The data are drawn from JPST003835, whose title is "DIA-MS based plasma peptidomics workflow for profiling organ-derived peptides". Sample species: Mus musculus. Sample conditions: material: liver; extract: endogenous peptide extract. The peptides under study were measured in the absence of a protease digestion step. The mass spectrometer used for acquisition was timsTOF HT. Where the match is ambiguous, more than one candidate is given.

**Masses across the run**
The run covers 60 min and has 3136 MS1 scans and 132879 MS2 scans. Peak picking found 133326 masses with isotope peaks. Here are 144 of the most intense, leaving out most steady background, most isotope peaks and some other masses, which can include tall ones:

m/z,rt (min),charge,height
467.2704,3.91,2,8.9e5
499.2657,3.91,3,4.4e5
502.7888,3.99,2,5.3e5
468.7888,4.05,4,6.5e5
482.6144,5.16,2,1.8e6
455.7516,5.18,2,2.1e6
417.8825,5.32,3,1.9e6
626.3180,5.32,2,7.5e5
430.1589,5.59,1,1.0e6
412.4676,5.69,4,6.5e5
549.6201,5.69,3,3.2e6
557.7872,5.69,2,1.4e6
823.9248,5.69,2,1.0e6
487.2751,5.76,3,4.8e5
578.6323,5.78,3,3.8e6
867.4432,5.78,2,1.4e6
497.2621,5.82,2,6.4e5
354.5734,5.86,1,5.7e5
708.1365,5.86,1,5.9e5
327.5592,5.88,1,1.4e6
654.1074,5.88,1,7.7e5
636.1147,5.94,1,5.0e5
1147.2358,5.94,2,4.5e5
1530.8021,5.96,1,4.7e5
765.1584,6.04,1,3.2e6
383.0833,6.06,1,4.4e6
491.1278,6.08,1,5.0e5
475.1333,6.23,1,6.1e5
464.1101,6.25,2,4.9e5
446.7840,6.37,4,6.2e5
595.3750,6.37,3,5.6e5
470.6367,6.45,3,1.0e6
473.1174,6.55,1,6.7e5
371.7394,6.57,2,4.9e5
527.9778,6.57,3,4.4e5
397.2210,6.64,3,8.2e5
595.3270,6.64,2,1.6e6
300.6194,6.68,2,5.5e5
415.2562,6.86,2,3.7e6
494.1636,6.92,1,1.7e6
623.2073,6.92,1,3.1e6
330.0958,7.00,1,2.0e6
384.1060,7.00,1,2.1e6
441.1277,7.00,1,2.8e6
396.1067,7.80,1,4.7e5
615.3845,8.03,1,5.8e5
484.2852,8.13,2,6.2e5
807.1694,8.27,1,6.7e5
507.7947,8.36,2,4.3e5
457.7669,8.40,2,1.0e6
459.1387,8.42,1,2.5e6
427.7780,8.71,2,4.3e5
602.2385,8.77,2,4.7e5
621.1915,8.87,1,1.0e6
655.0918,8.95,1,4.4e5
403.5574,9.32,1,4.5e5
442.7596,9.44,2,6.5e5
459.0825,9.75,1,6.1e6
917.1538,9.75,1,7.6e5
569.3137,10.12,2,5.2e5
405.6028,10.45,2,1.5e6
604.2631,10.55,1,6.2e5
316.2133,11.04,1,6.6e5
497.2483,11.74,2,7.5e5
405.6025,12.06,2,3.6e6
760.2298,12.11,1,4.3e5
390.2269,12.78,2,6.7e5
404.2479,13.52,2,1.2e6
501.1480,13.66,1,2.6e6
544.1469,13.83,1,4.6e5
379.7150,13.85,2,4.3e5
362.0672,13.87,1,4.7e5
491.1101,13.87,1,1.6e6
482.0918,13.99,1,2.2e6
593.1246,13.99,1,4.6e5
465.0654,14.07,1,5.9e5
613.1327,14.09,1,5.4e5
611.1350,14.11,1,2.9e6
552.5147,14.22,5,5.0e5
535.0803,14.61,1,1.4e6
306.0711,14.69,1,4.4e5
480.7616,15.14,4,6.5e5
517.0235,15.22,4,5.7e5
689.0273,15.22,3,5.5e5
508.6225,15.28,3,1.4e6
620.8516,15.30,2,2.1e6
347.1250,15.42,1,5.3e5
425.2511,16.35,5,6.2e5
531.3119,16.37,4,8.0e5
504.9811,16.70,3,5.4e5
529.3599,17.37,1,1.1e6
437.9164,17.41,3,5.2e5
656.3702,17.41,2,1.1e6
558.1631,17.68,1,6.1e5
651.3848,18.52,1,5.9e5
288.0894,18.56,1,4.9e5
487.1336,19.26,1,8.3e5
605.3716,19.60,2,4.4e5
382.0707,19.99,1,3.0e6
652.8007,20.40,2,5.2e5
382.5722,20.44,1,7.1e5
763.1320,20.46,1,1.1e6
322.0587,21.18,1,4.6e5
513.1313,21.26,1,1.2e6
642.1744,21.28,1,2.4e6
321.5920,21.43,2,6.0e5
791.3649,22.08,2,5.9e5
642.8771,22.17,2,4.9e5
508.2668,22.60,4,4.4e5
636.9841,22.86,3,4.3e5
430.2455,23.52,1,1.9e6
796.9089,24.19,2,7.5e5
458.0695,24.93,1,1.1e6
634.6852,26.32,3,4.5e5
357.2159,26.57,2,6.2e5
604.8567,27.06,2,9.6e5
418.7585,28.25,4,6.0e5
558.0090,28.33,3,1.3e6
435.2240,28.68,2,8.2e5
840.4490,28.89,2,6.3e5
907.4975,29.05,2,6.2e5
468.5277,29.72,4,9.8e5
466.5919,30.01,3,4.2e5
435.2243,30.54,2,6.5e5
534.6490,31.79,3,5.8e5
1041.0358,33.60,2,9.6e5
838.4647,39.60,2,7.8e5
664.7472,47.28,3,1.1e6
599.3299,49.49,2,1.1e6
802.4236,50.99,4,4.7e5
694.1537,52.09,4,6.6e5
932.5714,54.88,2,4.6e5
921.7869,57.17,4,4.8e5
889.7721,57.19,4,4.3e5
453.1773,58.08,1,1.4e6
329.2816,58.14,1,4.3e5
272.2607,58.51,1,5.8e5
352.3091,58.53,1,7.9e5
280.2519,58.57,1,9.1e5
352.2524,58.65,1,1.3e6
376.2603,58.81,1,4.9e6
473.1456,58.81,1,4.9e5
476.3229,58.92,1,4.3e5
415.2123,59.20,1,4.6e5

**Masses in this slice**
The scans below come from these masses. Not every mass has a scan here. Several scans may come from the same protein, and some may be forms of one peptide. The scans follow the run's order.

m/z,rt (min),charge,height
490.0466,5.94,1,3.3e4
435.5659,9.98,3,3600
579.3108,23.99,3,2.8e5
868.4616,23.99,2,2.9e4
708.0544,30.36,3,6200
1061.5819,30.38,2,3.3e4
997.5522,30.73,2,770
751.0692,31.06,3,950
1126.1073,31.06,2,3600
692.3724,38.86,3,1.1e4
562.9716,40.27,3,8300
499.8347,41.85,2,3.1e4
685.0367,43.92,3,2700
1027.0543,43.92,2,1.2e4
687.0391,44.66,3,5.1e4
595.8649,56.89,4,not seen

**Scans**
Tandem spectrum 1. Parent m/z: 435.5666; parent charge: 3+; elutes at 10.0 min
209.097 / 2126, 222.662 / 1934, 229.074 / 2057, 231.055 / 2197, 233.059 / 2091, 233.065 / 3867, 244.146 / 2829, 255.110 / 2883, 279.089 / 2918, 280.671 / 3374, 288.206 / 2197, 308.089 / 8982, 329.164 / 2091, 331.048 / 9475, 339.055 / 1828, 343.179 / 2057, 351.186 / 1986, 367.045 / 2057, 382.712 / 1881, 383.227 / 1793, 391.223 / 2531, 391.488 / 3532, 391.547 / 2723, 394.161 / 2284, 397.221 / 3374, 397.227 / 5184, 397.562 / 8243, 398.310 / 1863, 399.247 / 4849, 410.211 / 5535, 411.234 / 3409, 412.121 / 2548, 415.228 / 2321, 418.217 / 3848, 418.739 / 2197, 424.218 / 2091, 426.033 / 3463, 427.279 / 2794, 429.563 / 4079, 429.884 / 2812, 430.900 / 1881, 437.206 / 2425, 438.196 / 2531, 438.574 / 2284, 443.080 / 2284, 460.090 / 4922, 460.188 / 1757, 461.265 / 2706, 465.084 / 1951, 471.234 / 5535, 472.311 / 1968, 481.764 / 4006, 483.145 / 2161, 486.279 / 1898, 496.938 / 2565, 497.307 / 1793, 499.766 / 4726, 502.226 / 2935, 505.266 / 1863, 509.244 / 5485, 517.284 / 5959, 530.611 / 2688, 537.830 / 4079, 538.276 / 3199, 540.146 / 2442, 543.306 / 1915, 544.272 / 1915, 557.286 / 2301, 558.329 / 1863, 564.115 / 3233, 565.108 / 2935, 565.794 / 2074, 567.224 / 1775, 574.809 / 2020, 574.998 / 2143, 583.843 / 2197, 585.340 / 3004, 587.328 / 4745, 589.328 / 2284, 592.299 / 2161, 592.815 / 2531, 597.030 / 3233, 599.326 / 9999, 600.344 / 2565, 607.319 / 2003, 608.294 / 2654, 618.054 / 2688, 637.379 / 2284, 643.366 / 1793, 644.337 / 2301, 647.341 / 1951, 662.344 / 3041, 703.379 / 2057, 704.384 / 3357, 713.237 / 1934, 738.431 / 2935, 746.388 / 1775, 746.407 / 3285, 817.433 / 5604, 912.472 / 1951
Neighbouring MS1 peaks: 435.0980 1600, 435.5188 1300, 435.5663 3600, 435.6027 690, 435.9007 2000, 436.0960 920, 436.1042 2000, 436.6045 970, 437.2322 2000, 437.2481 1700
Assignment: DRAQAFGDRIR
Posterior probability: 98%
From: Apolipoprotein E (Apoe, P08226)
Matched peaks: 288.206 -> y2, 481.764 -> y8²⁺, 517.284 -> y9²⁺, 397.227 -> y10³⁺, 343.179 -> b3, 471.234 -> b4, 509.244 -> b9²⁺, 565.794 -> b10²⁺, 427.279 -> y3-NH3, 599.326 -> y5-NH3, 746.388 -> y6-NH3, 817.433 -> y7-NH3, 255.110 -> b2-NH3, 557.286 -> b10-NH3²⁺, 244.146 -> a2, 429.563 -> p-H2O³⁺, 429.884 -> p-NH3³⁺

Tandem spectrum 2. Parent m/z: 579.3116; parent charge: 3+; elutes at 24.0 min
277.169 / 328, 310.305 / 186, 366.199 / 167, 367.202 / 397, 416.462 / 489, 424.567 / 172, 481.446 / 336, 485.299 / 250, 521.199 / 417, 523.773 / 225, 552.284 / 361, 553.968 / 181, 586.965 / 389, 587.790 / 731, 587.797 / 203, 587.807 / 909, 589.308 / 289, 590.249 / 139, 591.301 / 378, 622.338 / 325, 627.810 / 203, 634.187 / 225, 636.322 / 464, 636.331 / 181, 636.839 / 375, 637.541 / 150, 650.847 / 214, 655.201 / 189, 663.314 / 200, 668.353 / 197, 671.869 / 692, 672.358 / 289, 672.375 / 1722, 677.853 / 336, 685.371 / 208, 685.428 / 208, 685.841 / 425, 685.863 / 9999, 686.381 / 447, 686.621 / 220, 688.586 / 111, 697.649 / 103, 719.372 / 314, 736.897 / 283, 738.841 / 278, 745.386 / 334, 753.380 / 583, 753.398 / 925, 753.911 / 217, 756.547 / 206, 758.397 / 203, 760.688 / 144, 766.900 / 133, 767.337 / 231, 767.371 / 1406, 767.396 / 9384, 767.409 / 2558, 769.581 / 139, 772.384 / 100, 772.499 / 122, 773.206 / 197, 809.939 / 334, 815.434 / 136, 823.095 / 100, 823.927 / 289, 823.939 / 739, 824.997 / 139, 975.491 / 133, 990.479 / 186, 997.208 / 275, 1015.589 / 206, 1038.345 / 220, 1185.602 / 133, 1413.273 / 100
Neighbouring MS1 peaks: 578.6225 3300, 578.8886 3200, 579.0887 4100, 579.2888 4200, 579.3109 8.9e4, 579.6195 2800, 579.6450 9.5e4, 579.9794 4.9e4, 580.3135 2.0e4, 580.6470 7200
Assignment: KGNYAERVGAGAPVYLA
Posterior probability: 99%
From: Histone H2A.J (H2aj, Q8R1M2)
Matched peaks: 366.199 -> y3, 663.314 -> b6, 975.491 -> b9, 523.773 -> b10²⁺, 552.284 -> b11²⁺, 587.797 -> b12²⁺, 636.331 -> b13²⁺, 685.863 -> b14²⁺, 767.396 -> b15²⁺, 823.939 -> b16²⁺, 766.900 -> y15-H2O²⁺, 627.810 -> b13-NH3²⁺, 758.397 -> b15-H2O²⁺, 815.434 -> b16-NH3²⁺

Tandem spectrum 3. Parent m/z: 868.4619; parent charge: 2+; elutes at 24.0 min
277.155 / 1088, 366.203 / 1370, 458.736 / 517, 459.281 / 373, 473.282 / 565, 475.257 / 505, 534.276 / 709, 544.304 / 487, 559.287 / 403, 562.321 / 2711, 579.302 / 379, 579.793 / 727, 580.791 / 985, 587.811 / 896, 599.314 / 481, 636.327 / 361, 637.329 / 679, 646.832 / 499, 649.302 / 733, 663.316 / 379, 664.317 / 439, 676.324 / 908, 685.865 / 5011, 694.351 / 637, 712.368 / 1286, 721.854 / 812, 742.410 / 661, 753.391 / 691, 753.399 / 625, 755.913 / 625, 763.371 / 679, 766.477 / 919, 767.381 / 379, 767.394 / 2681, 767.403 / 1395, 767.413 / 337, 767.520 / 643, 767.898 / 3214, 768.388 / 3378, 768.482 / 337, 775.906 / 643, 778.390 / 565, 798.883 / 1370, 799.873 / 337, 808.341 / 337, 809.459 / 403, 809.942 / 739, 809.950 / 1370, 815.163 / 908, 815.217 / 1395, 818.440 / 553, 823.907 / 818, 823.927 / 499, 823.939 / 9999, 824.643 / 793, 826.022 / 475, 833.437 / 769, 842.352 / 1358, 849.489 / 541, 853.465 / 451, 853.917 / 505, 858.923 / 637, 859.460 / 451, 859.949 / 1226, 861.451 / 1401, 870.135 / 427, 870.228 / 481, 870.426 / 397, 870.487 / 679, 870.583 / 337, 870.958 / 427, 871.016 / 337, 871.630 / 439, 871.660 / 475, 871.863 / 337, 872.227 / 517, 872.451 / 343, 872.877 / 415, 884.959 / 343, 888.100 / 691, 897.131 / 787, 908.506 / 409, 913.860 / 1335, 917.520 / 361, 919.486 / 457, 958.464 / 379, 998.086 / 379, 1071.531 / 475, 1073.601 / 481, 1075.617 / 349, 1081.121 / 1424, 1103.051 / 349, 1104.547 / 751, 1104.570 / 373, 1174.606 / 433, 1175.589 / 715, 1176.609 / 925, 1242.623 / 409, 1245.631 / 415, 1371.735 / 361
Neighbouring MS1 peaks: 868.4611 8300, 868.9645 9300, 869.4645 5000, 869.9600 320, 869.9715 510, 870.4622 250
The same neutral mass as scan 2, at another charge and at about the same time. The peaks in common include that scan's b6, b12²⁺, b13²⁺, b14²⁺, b15²⁺, b16²⁺ and y3.
Assignment: KGNYAERVGAGAPVYLA
Posterior probability: 99%
From: Histone H2A.J (H2aj, Q8R1M2)
Matched peaks: 366.203 -> y3, 562.321 -> y5, 818.440 -> y9, 917.520 -> y10, 1073.601 -> y11, 775.906 -> y15²⁺, 534.276 -> b5, 663.316 -> b6, 1174.606 -> b12, 587.811 -> b12²⁺, 636.327 -> b13²⁺, 685.865 -> b14²⁺, 767.394 -> b15²⁺, 823.939 -> b16²⁺, 958.464 -> b9-NH3, 859.460 -> p-H2O²⁺, 859.949 -> p-NH3²⁺

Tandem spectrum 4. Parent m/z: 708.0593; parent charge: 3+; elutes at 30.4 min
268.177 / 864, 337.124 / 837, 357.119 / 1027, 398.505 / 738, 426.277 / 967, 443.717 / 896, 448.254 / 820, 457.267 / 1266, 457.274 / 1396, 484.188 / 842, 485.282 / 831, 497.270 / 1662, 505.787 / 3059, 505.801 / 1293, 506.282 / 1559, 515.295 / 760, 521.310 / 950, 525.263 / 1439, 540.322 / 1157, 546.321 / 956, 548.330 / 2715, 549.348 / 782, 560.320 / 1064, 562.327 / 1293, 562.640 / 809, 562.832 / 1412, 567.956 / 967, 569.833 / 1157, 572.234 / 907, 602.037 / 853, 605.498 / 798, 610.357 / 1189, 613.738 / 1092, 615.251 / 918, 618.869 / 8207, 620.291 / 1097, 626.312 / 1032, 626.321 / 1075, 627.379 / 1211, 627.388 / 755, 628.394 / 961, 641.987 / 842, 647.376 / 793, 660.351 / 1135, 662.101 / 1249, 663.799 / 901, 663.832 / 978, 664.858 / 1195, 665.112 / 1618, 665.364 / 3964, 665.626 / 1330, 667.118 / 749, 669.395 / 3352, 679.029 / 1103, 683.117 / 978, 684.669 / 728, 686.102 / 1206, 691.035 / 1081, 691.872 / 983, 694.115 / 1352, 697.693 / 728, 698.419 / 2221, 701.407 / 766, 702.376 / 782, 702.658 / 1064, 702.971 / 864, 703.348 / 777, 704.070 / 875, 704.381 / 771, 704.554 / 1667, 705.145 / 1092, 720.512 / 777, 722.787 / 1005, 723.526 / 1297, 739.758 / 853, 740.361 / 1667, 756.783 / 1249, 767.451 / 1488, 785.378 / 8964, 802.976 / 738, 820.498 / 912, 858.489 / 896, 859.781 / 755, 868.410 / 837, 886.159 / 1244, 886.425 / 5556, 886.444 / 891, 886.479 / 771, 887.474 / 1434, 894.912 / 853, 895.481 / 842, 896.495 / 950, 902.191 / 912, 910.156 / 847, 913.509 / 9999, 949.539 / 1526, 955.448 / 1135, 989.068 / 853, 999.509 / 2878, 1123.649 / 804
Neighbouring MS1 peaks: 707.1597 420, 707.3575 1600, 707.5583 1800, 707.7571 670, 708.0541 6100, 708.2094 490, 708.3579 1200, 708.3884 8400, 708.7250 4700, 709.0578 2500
Assignment: KIQASVATNPIITPVAQENQ
Posterior probability: 90%
From: Apolipoprotein E (Apoe, P08226)
Matched peaks: 785.378 -> y7, 886.425 -> y8, 999.509 -> y9, 627.379 -> b6, 698.419 -> b7, 913.509 -> b9, 505.787 -> b10²⁺, 1123.649 -> b11, 562.327 -> b11²⁺, 618.869 -> b12²⁺, 669.395 -> b13²⁺, 767.451 -> b15²⁺, 802.976 -> b16²⁺, 572.234 -> y5-NH3, 868.410 -> y8-H2O, 610.357 -> b6-NH3, 448.254 -> b9-H2O²⁺, 497.270 -> b10-NH3²⁺, 858.489 -> b17-NH3²⁺, 702.376 -> p-NH3³⁺, 525.263 -> int. PVAQE, 562.832 -> b11²⁺ iso1

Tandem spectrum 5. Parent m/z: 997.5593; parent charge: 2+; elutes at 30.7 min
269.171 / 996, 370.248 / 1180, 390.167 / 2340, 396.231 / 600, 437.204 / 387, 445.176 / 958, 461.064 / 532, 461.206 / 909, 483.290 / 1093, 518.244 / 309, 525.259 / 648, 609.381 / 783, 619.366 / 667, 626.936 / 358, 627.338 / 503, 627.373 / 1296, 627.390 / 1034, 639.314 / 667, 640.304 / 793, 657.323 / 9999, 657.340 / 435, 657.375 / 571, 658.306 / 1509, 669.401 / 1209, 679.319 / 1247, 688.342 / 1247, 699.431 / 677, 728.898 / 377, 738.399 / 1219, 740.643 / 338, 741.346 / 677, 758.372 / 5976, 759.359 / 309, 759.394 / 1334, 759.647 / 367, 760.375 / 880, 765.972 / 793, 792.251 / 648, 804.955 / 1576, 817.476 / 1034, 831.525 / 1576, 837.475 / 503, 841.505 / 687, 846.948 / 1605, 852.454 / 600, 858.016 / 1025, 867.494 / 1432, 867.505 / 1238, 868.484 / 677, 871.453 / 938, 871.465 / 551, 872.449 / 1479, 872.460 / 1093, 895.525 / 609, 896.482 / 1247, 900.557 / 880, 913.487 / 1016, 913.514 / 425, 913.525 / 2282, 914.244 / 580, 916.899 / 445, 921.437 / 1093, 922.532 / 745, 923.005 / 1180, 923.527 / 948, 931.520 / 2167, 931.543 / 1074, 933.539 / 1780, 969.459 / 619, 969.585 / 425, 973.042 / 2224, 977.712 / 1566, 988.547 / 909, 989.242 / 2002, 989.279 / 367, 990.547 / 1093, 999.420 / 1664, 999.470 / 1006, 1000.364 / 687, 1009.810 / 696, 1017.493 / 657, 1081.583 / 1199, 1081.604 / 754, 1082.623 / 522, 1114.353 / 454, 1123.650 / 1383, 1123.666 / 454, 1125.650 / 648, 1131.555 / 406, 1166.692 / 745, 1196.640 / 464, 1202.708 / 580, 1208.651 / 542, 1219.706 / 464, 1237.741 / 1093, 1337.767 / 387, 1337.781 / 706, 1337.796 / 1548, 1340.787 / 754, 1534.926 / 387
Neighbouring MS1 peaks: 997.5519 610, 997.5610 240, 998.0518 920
Compared with scan 4, the neutral mass is about 128.05 Da lighter. The peaks in common include that scan's b6, b9, b11 and b13²⁺. Shifted by that mass: that scan's y7 to 657.323 (y6 here), y8 to 758.372 (y7 here), y9 to 871.453 (y8 here).
Assignment: KIQASVATNPIITPVAQEN
Posterior probability: 99%
From: Apolipoprotein E (Apoe, P08226)
Matched peaks: 390.167 -> y3, 461.206 -> y4, 657.323 -> y6, 758.372 -> y7, 871.453 -> y8, 1081.583 -> y10, 370.248 -> b3, 627.390 -> b6, 913.514 -> b9, 1123.650 -> b11, 1337.781 -> b13, 669.401 -> b13²⁺, 931.520 -> b18²⁺, 639.314 -> y6-H2O, 640.304 -> y6-NH3, 741.346 -> y7-NH3, 609.381 -> b6-H2O, 896.482 -> b9-NH3, 1219.706 -> b12-NH3, 922.532 -> b18-H2O²⁺, 923.005 -> b18-NH3²⁺, 988.547 -> p-H2O²⁺

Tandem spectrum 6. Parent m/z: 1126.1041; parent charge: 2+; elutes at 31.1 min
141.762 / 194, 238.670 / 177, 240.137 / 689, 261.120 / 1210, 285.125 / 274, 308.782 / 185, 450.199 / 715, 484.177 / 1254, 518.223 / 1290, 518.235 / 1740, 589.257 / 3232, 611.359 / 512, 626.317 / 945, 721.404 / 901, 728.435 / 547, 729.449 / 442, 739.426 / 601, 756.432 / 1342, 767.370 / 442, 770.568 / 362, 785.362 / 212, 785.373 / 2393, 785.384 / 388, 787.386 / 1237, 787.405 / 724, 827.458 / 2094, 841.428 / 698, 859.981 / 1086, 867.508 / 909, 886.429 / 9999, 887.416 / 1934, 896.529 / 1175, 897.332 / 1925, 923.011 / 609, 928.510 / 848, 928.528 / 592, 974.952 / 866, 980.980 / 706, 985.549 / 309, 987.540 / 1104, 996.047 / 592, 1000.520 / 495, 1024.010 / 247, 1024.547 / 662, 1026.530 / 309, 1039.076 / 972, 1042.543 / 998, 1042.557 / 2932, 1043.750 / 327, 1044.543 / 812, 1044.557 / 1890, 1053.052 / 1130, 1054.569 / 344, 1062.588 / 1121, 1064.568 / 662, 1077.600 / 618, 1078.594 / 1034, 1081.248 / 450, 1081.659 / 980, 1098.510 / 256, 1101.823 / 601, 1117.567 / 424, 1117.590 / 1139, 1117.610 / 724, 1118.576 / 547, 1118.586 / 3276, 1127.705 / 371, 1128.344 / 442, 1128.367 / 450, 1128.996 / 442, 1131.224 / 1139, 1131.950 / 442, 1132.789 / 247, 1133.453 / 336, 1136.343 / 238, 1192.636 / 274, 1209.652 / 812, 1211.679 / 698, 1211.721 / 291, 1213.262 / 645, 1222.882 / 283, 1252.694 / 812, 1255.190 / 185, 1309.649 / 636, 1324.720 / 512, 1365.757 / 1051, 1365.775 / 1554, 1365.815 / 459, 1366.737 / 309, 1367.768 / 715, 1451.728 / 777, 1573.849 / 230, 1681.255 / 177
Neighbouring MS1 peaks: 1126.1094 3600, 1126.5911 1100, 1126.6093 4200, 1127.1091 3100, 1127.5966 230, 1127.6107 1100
Compared with scan 4, this peptide measures about 129.04 Da heavier. The peaks in common include that scan's y7 and y8. Moved by the same mass, divided by the ion's charge: scan 4's b6 to 756.432 (b7 here), b7 to 827.458 (b8 here), b9 to 1042.557 (b10 here), b11 to 1252.694 (b12 here), b16²⁺ to 867.508 (b17²⁺ here).
Assignment: EKIQASVATNPIITPVAQENQ
Posterior probability: 99%
From: Apolipoprotein E (Apoe, P08226)
Matched peaks: 261.120 -> y2, 518.223 -> y4, 589.257 -> y5, 785.373 -> y7, 886.429 -> y8, 1209.652 -> y11, 756.432 -> b7, 827.458 -> b8, 928.510 -> b9, 1042.557 -> b10, 1252.694 -> b12, 1365.775 -> b13, 867.508 -> b17²⁺, 996.047 -> b19²⁺, 1053.052 -> b20²⁺, 767.370 -> y7-H2O, 1192.636 -> y11-NH3, 240.137 -> b2-H2O, 1024.547 -> b10-H2O, 923.011 -> b18-NH3²⁺, 987.540 -> b19-NH3²⁺, 1044.557 -> b20-NH3²⁺, 728.435 -> a7, 1117.590 -> p-NH3²⁺

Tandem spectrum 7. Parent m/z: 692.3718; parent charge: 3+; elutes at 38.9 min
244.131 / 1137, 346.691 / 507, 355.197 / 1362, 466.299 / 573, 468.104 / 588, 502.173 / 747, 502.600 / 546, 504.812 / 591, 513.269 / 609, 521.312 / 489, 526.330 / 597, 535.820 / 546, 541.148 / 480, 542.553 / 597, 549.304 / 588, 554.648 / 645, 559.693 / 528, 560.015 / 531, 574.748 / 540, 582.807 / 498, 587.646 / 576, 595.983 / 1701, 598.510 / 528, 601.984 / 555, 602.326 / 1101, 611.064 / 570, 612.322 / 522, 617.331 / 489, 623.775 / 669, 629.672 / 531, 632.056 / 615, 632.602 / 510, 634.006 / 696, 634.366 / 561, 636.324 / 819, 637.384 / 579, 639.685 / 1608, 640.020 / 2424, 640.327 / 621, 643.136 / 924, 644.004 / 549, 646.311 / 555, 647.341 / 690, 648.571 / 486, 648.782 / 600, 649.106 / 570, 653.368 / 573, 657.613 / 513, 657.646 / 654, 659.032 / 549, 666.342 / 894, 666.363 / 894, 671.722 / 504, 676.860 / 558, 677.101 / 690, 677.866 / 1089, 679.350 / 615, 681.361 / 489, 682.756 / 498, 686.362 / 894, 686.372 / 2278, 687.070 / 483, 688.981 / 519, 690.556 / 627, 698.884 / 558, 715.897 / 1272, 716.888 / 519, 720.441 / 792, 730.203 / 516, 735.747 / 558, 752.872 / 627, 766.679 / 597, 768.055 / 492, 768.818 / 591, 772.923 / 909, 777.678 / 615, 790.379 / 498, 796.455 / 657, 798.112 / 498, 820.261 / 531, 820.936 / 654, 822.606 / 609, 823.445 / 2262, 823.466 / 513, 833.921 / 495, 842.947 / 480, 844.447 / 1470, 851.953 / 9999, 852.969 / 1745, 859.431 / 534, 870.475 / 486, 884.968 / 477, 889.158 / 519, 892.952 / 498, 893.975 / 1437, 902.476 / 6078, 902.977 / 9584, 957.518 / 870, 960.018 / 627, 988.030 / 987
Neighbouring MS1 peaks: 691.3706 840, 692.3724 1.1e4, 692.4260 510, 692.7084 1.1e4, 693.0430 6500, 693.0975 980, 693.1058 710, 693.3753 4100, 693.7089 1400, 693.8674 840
Assignment: TGLTGTNVM[Oxidation]DVHLLILHPQ
Posterior probability: 90%
From: Glycerate kinase (Glyctk, Q8QZY2)
Matched peaks: 244.131 -> y2, 720.441 -> y6, 666.363 -> y11²⁺, 715.897 -> y12²⁺, 772.923 -> y13²⁺, 823.445 -> y14²⁺, 851.953 -> y15²⁺, 902.476 -> y16²⁺, 601.984 -> y16³⁺, 639.685 -> y17³⁺, 634.366 -> y11-CH4SO²⁺, 842.947 -> y15-H2O²⁺, 870.475 -> y16-CH4SO²⁺, 355.197 -> b4-H2O, 513.269 -> b6-H2O, 686.362 -> p-H2O³⁺, 640.020 -> y17³⁺ iso1, 902.977 -> y16²⁺ iso1

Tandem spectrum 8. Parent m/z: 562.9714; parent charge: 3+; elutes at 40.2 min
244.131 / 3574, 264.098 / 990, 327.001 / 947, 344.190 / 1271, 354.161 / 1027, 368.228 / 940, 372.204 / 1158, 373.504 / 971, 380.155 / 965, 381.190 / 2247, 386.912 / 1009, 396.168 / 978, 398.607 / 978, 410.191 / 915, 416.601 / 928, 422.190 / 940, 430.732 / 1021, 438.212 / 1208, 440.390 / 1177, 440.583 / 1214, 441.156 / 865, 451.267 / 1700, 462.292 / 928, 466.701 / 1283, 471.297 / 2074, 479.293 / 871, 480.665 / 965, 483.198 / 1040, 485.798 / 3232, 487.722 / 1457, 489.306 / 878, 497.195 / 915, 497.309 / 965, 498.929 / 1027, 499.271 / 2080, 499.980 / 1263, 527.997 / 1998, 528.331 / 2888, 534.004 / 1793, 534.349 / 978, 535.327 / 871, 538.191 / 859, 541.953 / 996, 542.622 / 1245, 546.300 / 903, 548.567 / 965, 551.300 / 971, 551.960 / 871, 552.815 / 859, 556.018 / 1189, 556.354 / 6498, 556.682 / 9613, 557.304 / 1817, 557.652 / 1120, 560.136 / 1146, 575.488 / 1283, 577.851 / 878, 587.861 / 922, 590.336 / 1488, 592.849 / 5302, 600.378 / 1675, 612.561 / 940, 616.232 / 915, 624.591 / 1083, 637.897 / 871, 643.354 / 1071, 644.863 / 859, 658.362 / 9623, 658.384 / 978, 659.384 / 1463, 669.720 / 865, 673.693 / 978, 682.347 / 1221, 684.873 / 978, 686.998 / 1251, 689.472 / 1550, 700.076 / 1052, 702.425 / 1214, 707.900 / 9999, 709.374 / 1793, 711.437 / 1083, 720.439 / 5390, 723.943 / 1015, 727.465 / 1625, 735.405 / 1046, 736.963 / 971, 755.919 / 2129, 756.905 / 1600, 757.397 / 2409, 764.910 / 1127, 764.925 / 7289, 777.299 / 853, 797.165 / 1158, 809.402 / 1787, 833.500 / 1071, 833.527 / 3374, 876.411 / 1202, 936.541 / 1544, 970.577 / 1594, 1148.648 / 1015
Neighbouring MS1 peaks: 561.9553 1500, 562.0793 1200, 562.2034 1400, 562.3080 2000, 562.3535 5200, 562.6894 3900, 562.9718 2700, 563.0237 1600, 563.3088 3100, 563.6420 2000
Assignment: GTNVMDVHLLILHPQ
Posterior probability: 99%
From: Glycerate kinase (Glyctk, Q8QZY2)
Matched peaks: 244.131 -> y2, 381.190 -> y3, 720.439 -> y6, 833.527 -> y7, 970.577 -> y8, 485.798 -> y8²⁺, 535.327 -> y9²⁺, 592.849 -> y10²⁺, 658.362 -> y11²⁺, 707.900 -> y12²⁺, 764.925 -> y13²⁺, 590.336 -> y5-NH3, 755.919 -> y13-H2O²⁺, 644.863 -> b12-H2O²⁺, 557.304 -> p-NH3³⁺

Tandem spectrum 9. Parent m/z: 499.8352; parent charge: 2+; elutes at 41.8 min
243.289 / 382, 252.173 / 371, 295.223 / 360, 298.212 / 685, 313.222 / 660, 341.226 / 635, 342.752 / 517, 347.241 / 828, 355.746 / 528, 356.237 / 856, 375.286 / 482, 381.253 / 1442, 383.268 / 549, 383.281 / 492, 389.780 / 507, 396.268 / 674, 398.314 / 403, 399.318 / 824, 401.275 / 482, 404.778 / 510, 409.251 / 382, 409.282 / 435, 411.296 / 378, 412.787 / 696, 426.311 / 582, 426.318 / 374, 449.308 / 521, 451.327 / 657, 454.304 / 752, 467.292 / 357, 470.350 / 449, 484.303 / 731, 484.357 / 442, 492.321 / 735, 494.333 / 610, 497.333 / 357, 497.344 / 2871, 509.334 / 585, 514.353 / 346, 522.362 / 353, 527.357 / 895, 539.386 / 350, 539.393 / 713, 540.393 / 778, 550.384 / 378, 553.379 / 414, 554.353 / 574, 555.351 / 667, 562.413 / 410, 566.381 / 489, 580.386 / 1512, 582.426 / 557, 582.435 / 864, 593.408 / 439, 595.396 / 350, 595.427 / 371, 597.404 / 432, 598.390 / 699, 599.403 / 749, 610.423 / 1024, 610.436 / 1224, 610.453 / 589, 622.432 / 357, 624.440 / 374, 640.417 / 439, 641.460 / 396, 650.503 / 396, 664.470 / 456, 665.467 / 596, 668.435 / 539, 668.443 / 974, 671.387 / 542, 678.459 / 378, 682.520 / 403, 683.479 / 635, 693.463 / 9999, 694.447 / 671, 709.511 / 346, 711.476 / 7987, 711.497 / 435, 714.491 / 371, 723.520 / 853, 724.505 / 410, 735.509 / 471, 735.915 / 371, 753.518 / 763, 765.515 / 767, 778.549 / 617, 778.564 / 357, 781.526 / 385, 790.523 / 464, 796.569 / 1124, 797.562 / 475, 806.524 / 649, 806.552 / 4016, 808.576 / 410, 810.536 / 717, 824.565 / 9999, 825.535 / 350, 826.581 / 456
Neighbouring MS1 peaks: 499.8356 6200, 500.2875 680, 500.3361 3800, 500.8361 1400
Assignment: AKLLALTLVG
Posterior probability: 95%
From: Serum paraoxonase/arylesterase 1 (Pon1, P52430)
Matched peaks: 313.222 -> b3, 426.311 -> b4, 497.344 -> b5, 610.423 -> b6, 711.476 -> b7, 356.237 -> b7²⁺, 824.565 -> b8, 412.787 -> b8²⁺, 555.351 -> y6-H2O, 668.435 -> y7-H2O, 781.526 -> y8-H2O, 409.282 -> b4-NH3, 593.408 -> b6-NH3, 693.463 -> b7-H2O, 694.447 -> b7-NH3, 347.241 -> b7-H2O²⁺, 806.552 -> b8-H2O, 398.314 -> a4, 582.435 -> a6, 683.479 -> a7, 796.569 -> a8, 298.212 -> int. LLA, 411.296 -> int. LLAL

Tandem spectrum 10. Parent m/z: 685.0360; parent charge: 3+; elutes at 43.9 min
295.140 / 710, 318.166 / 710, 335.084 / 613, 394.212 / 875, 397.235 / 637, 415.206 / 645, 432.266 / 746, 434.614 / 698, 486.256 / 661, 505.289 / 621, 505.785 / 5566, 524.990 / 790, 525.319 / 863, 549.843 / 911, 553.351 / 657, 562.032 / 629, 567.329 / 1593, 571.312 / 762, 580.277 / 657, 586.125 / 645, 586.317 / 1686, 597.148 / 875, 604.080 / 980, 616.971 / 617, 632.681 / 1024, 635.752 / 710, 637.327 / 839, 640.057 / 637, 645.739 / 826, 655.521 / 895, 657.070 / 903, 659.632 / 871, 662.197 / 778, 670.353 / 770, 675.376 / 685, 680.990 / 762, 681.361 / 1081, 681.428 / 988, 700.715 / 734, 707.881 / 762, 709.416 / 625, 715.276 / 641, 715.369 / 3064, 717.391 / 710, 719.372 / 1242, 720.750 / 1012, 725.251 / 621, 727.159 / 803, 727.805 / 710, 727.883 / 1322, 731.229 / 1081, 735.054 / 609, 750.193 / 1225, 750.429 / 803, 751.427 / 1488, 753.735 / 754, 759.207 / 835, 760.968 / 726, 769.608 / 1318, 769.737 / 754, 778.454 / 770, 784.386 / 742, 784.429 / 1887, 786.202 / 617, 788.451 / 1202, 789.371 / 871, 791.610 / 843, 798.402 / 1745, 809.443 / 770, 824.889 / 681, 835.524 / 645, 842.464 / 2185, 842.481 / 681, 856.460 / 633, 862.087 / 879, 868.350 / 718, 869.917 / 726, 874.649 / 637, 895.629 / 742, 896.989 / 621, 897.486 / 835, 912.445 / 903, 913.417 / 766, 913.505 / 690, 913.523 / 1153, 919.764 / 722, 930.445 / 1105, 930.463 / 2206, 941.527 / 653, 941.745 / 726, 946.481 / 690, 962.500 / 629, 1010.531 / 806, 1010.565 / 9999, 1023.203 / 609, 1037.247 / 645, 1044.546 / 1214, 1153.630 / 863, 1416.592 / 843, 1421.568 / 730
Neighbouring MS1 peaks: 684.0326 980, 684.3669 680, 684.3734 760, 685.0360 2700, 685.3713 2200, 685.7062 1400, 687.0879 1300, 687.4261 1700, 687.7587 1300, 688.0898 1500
Assignment: PFVELETNLPASRIPAGLE
Posterior probability: 99%
From: D-dopachrome decarboxylase (Ddt, O35215)
Matched peaks: 318.166 -> y3, 486.256 -> y5, 842.481 -> y8, 913.505 -> y9, 1010.565 -> y10, 505.785 -> y10²⁺, 586.317 -> b5, 715.369 -> b6, 930.463 -> b8, 727.883 -> b13²⁺, 784.429 -> b14²⁺, 896.989 -> b17²⁺, 798.402 -> b7-H2O, 912.445 -> b8-H2O, 913.417 -> b8-NH3, 719.372 -> b13-NH3²⁺, 897.486 -> b17²⁺ iso1

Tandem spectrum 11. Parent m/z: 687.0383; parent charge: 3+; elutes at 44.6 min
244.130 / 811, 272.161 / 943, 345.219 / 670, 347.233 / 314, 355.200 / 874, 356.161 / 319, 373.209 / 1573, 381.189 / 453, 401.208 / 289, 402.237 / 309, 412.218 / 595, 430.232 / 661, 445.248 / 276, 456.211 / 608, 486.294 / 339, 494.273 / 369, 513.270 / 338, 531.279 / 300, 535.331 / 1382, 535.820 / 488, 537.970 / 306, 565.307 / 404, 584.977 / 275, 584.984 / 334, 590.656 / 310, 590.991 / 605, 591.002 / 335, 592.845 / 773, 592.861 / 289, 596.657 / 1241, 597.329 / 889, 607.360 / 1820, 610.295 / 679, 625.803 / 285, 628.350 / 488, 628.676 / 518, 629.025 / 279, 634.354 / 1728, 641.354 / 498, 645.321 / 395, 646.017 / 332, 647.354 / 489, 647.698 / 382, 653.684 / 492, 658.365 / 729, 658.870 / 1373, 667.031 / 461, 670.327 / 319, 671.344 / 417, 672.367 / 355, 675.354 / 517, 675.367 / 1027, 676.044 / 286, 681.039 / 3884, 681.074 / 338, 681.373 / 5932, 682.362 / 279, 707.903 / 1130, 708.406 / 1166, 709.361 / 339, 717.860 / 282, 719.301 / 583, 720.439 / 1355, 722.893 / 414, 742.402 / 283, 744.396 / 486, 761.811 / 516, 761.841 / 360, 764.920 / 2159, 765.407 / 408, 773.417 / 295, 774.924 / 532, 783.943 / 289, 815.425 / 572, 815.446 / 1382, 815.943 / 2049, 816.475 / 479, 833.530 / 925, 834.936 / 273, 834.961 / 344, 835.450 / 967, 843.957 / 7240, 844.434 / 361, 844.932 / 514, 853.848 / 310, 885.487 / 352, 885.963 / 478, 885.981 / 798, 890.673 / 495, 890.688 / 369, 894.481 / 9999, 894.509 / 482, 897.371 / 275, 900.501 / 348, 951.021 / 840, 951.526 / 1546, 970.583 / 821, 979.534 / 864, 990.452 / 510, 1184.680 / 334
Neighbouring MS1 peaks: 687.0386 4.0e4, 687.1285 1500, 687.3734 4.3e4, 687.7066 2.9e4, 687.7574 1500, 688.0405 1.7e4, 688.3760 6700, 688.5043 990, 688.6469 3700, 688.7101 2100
Against scan 7, the neutral mass is about 16.00 Da lighter. The peaks in common include that scan's y2 and y6. Shifted by that mass, divided by the ion's charge: that scan's y11²⁺ to 658.365, y12²⁺ to 707.903, y13²⁺ to 764.920, y14²⁺ to 815.446, y15²⁺ to 843.957.
Assignment: TGLTGTNVMDVHLLILHPQ
Posterior probability: 99%
From: Glycerate kinase (Glyctk, Q8QZY2)
Matched peaks: 244.130 -> y2, 381.189 -> y3, 494.273 -> y4, 607.360 -> y5, 720.439 -> y6, 833.530 -> y7, 970.583 -> y8, 535.331 -> y9²⁺, 1184.680 -> y10, 592.845 -> y10²⁺, 658.365 -> y11²⁺, 707.903 -> y12²⁺, 764.920 -> y13²⁺, 815.446 -> y14²⁺, 843.957 -> y15²⁺, 894.481 -> y16²⁺, 596.657 -> y16³⁺, 951.021 -> y17²⁺, 634.354 -> y17³⁺, 979.534 -> y18²⁺, 272.161 -> b3, 373.209 -> b4, 430.232 -> b5, 531.279 -> b6, 645.321 -> b7, 744.396 -> b8, 990.452 -> b10, 835.450 -> y15-NH3²⁺, 885.963 -> y16-NH3²⁺, 355.200 -> b4-H2O, 412.218 -> b5-H2O, 513.270 -> b6-H2O, 402.237 -> a5, 681.039 -> p-H2O³⁺, 681.373 -> p-H2O³⁺ iso1, 708.406 -> y12²⁺ iso1, 815.943 -> y14²⁺ iso1, 951.526 -> y17²⁺ iso1

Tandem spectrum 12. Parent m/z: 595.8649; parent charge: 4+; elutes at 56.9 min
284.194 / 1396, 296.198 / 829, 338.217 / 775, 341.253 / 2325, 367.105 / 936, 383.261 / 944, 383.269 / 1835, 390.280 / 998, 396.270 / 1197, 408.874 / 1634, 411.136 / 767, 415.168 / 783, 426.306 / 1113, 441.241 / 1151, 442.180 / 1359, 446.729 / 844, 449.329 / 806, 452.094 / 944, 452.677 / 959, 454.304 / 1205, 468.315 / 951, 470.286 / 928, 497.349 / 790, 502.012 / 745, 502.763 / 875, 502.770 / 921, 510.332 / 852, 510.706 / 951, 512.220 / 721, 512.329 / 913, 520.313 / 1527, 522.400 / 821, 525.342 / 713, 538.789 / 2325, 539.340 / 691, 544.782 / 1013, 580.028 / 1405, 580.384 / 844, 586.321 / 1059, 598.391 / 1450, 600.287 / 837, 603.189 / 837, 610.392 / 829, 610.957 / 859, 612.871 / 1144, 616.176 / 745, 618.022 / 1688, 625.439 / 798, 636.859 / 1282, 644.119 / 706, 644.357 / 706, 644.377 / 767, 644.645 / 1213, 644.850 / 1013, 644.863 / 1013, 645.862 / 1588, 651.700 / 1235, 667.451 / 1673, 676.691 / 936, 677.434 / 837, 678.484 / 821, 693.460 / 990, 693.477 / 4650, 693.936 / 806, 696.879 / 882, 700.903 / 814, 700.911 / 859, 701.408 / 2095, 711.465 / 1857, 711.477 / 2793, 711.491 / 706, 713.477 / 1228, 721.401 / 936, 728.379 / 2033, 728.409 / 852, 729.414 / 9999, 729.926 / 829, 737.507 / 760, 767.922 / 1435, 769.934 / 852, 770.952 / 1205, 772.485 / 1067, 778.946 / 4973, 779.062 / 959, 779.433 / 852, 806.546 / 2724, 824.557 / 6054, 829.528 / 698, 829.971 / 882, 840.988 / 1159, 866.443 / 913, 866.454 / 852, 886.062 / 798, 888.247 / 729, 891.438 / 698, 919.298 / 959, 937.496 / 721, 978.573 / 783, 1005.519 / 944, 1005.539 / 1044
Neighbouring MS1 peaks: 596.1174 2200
Compared with scan 9, this peptide measures about 1381.77 Da heavier. Shared peaks include scan 9's b4, b5, b7 and b8.
Assignment: AKLLALTLVGLVLALYKNHRSS
Posterior probability: 98%
From: Serum paraoxonase/arylesterase 1 (Pon1, P52430)
Matched peaks: 600.287 -> y5, 728.379 -> y6, 891.438 -> y7, 502.770 -> y8²⁺, 644.357 -> y11²⁺, 700.903 -> y12²⁺, 729.414 -> y13²⁺, 778.946 -> y14²⁺, 426.306 -> b4, 497.349 -> b5, 711.477 -> b7, 824.557 -> b8, 586.321 -> y10-NH3²⁺, 769.934 -> y14-H2O²⁺, 296.198 -> b3-NH3, 693.460 -> b7-H2O, 806.546 -> b8-H2O, 383.261 -> int. LVGL

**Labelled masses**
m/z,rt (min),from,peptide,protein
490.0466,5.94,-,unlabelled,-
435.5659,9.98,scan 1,DRAQAFGDRIR,Apoe
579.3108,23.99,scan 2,KGNYAERVGAGAPVYLA,H2aj
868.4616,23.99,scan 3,KGNYAERVGAGAPVYLA,H2aj
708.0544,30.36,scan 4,KIQASVATNPIITPVAQENQ,Apoe
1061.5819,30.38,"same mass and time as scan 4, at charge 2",KIQASVATNPIITPVAQENQ,Apoe
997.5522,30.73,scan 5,KIQASVATNPIITPVAQEN,Apoe
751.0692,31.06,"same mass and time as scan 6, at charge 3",EKIQASVATNPIITPVAQENQ,Apoe
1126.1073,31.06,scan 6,EKIQASVATNPIITPVAQENQ,Apoe
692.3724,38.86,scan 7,TGLTGTNVM[Oxidation]DVHLLILHPQ,Glyctk
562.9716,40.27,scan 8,GTNVMDVHLLILHPQ,Glyctk
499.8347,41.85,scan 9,AKLLALTLVG,Pon1
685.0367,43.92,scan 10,PFVELETNLPASRIPAGLE,Ddt
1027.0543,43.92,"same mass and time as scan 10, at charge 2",PFVELETNLPASRIPAGLE,Ddt
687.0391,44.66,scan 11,TGLTGTNVMDVHLLILHPQ,Glyctk
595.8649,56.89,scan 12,AKLLALTLVGLVLALYKNHRSS,Pon1

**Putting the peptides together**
- Scans 1, 4, 5 and 6: 4 peptides of Apolipoprotein E (Apoe, P08226). These scans cover residues 215-225 and 291-311 of its 311 residues.
- Scans 7, 8 and 11: 2 peptides of Glycerate kinase (Glyctk, Q8QZY2). These scans cover residues 505-523 of its 523 residues.
- Scans 9 and 12: 2 peptides of Serum paraoxonase/arylesterase 1 (Pon1, P52430). These scans cover residues 2-23 of its 355 residues.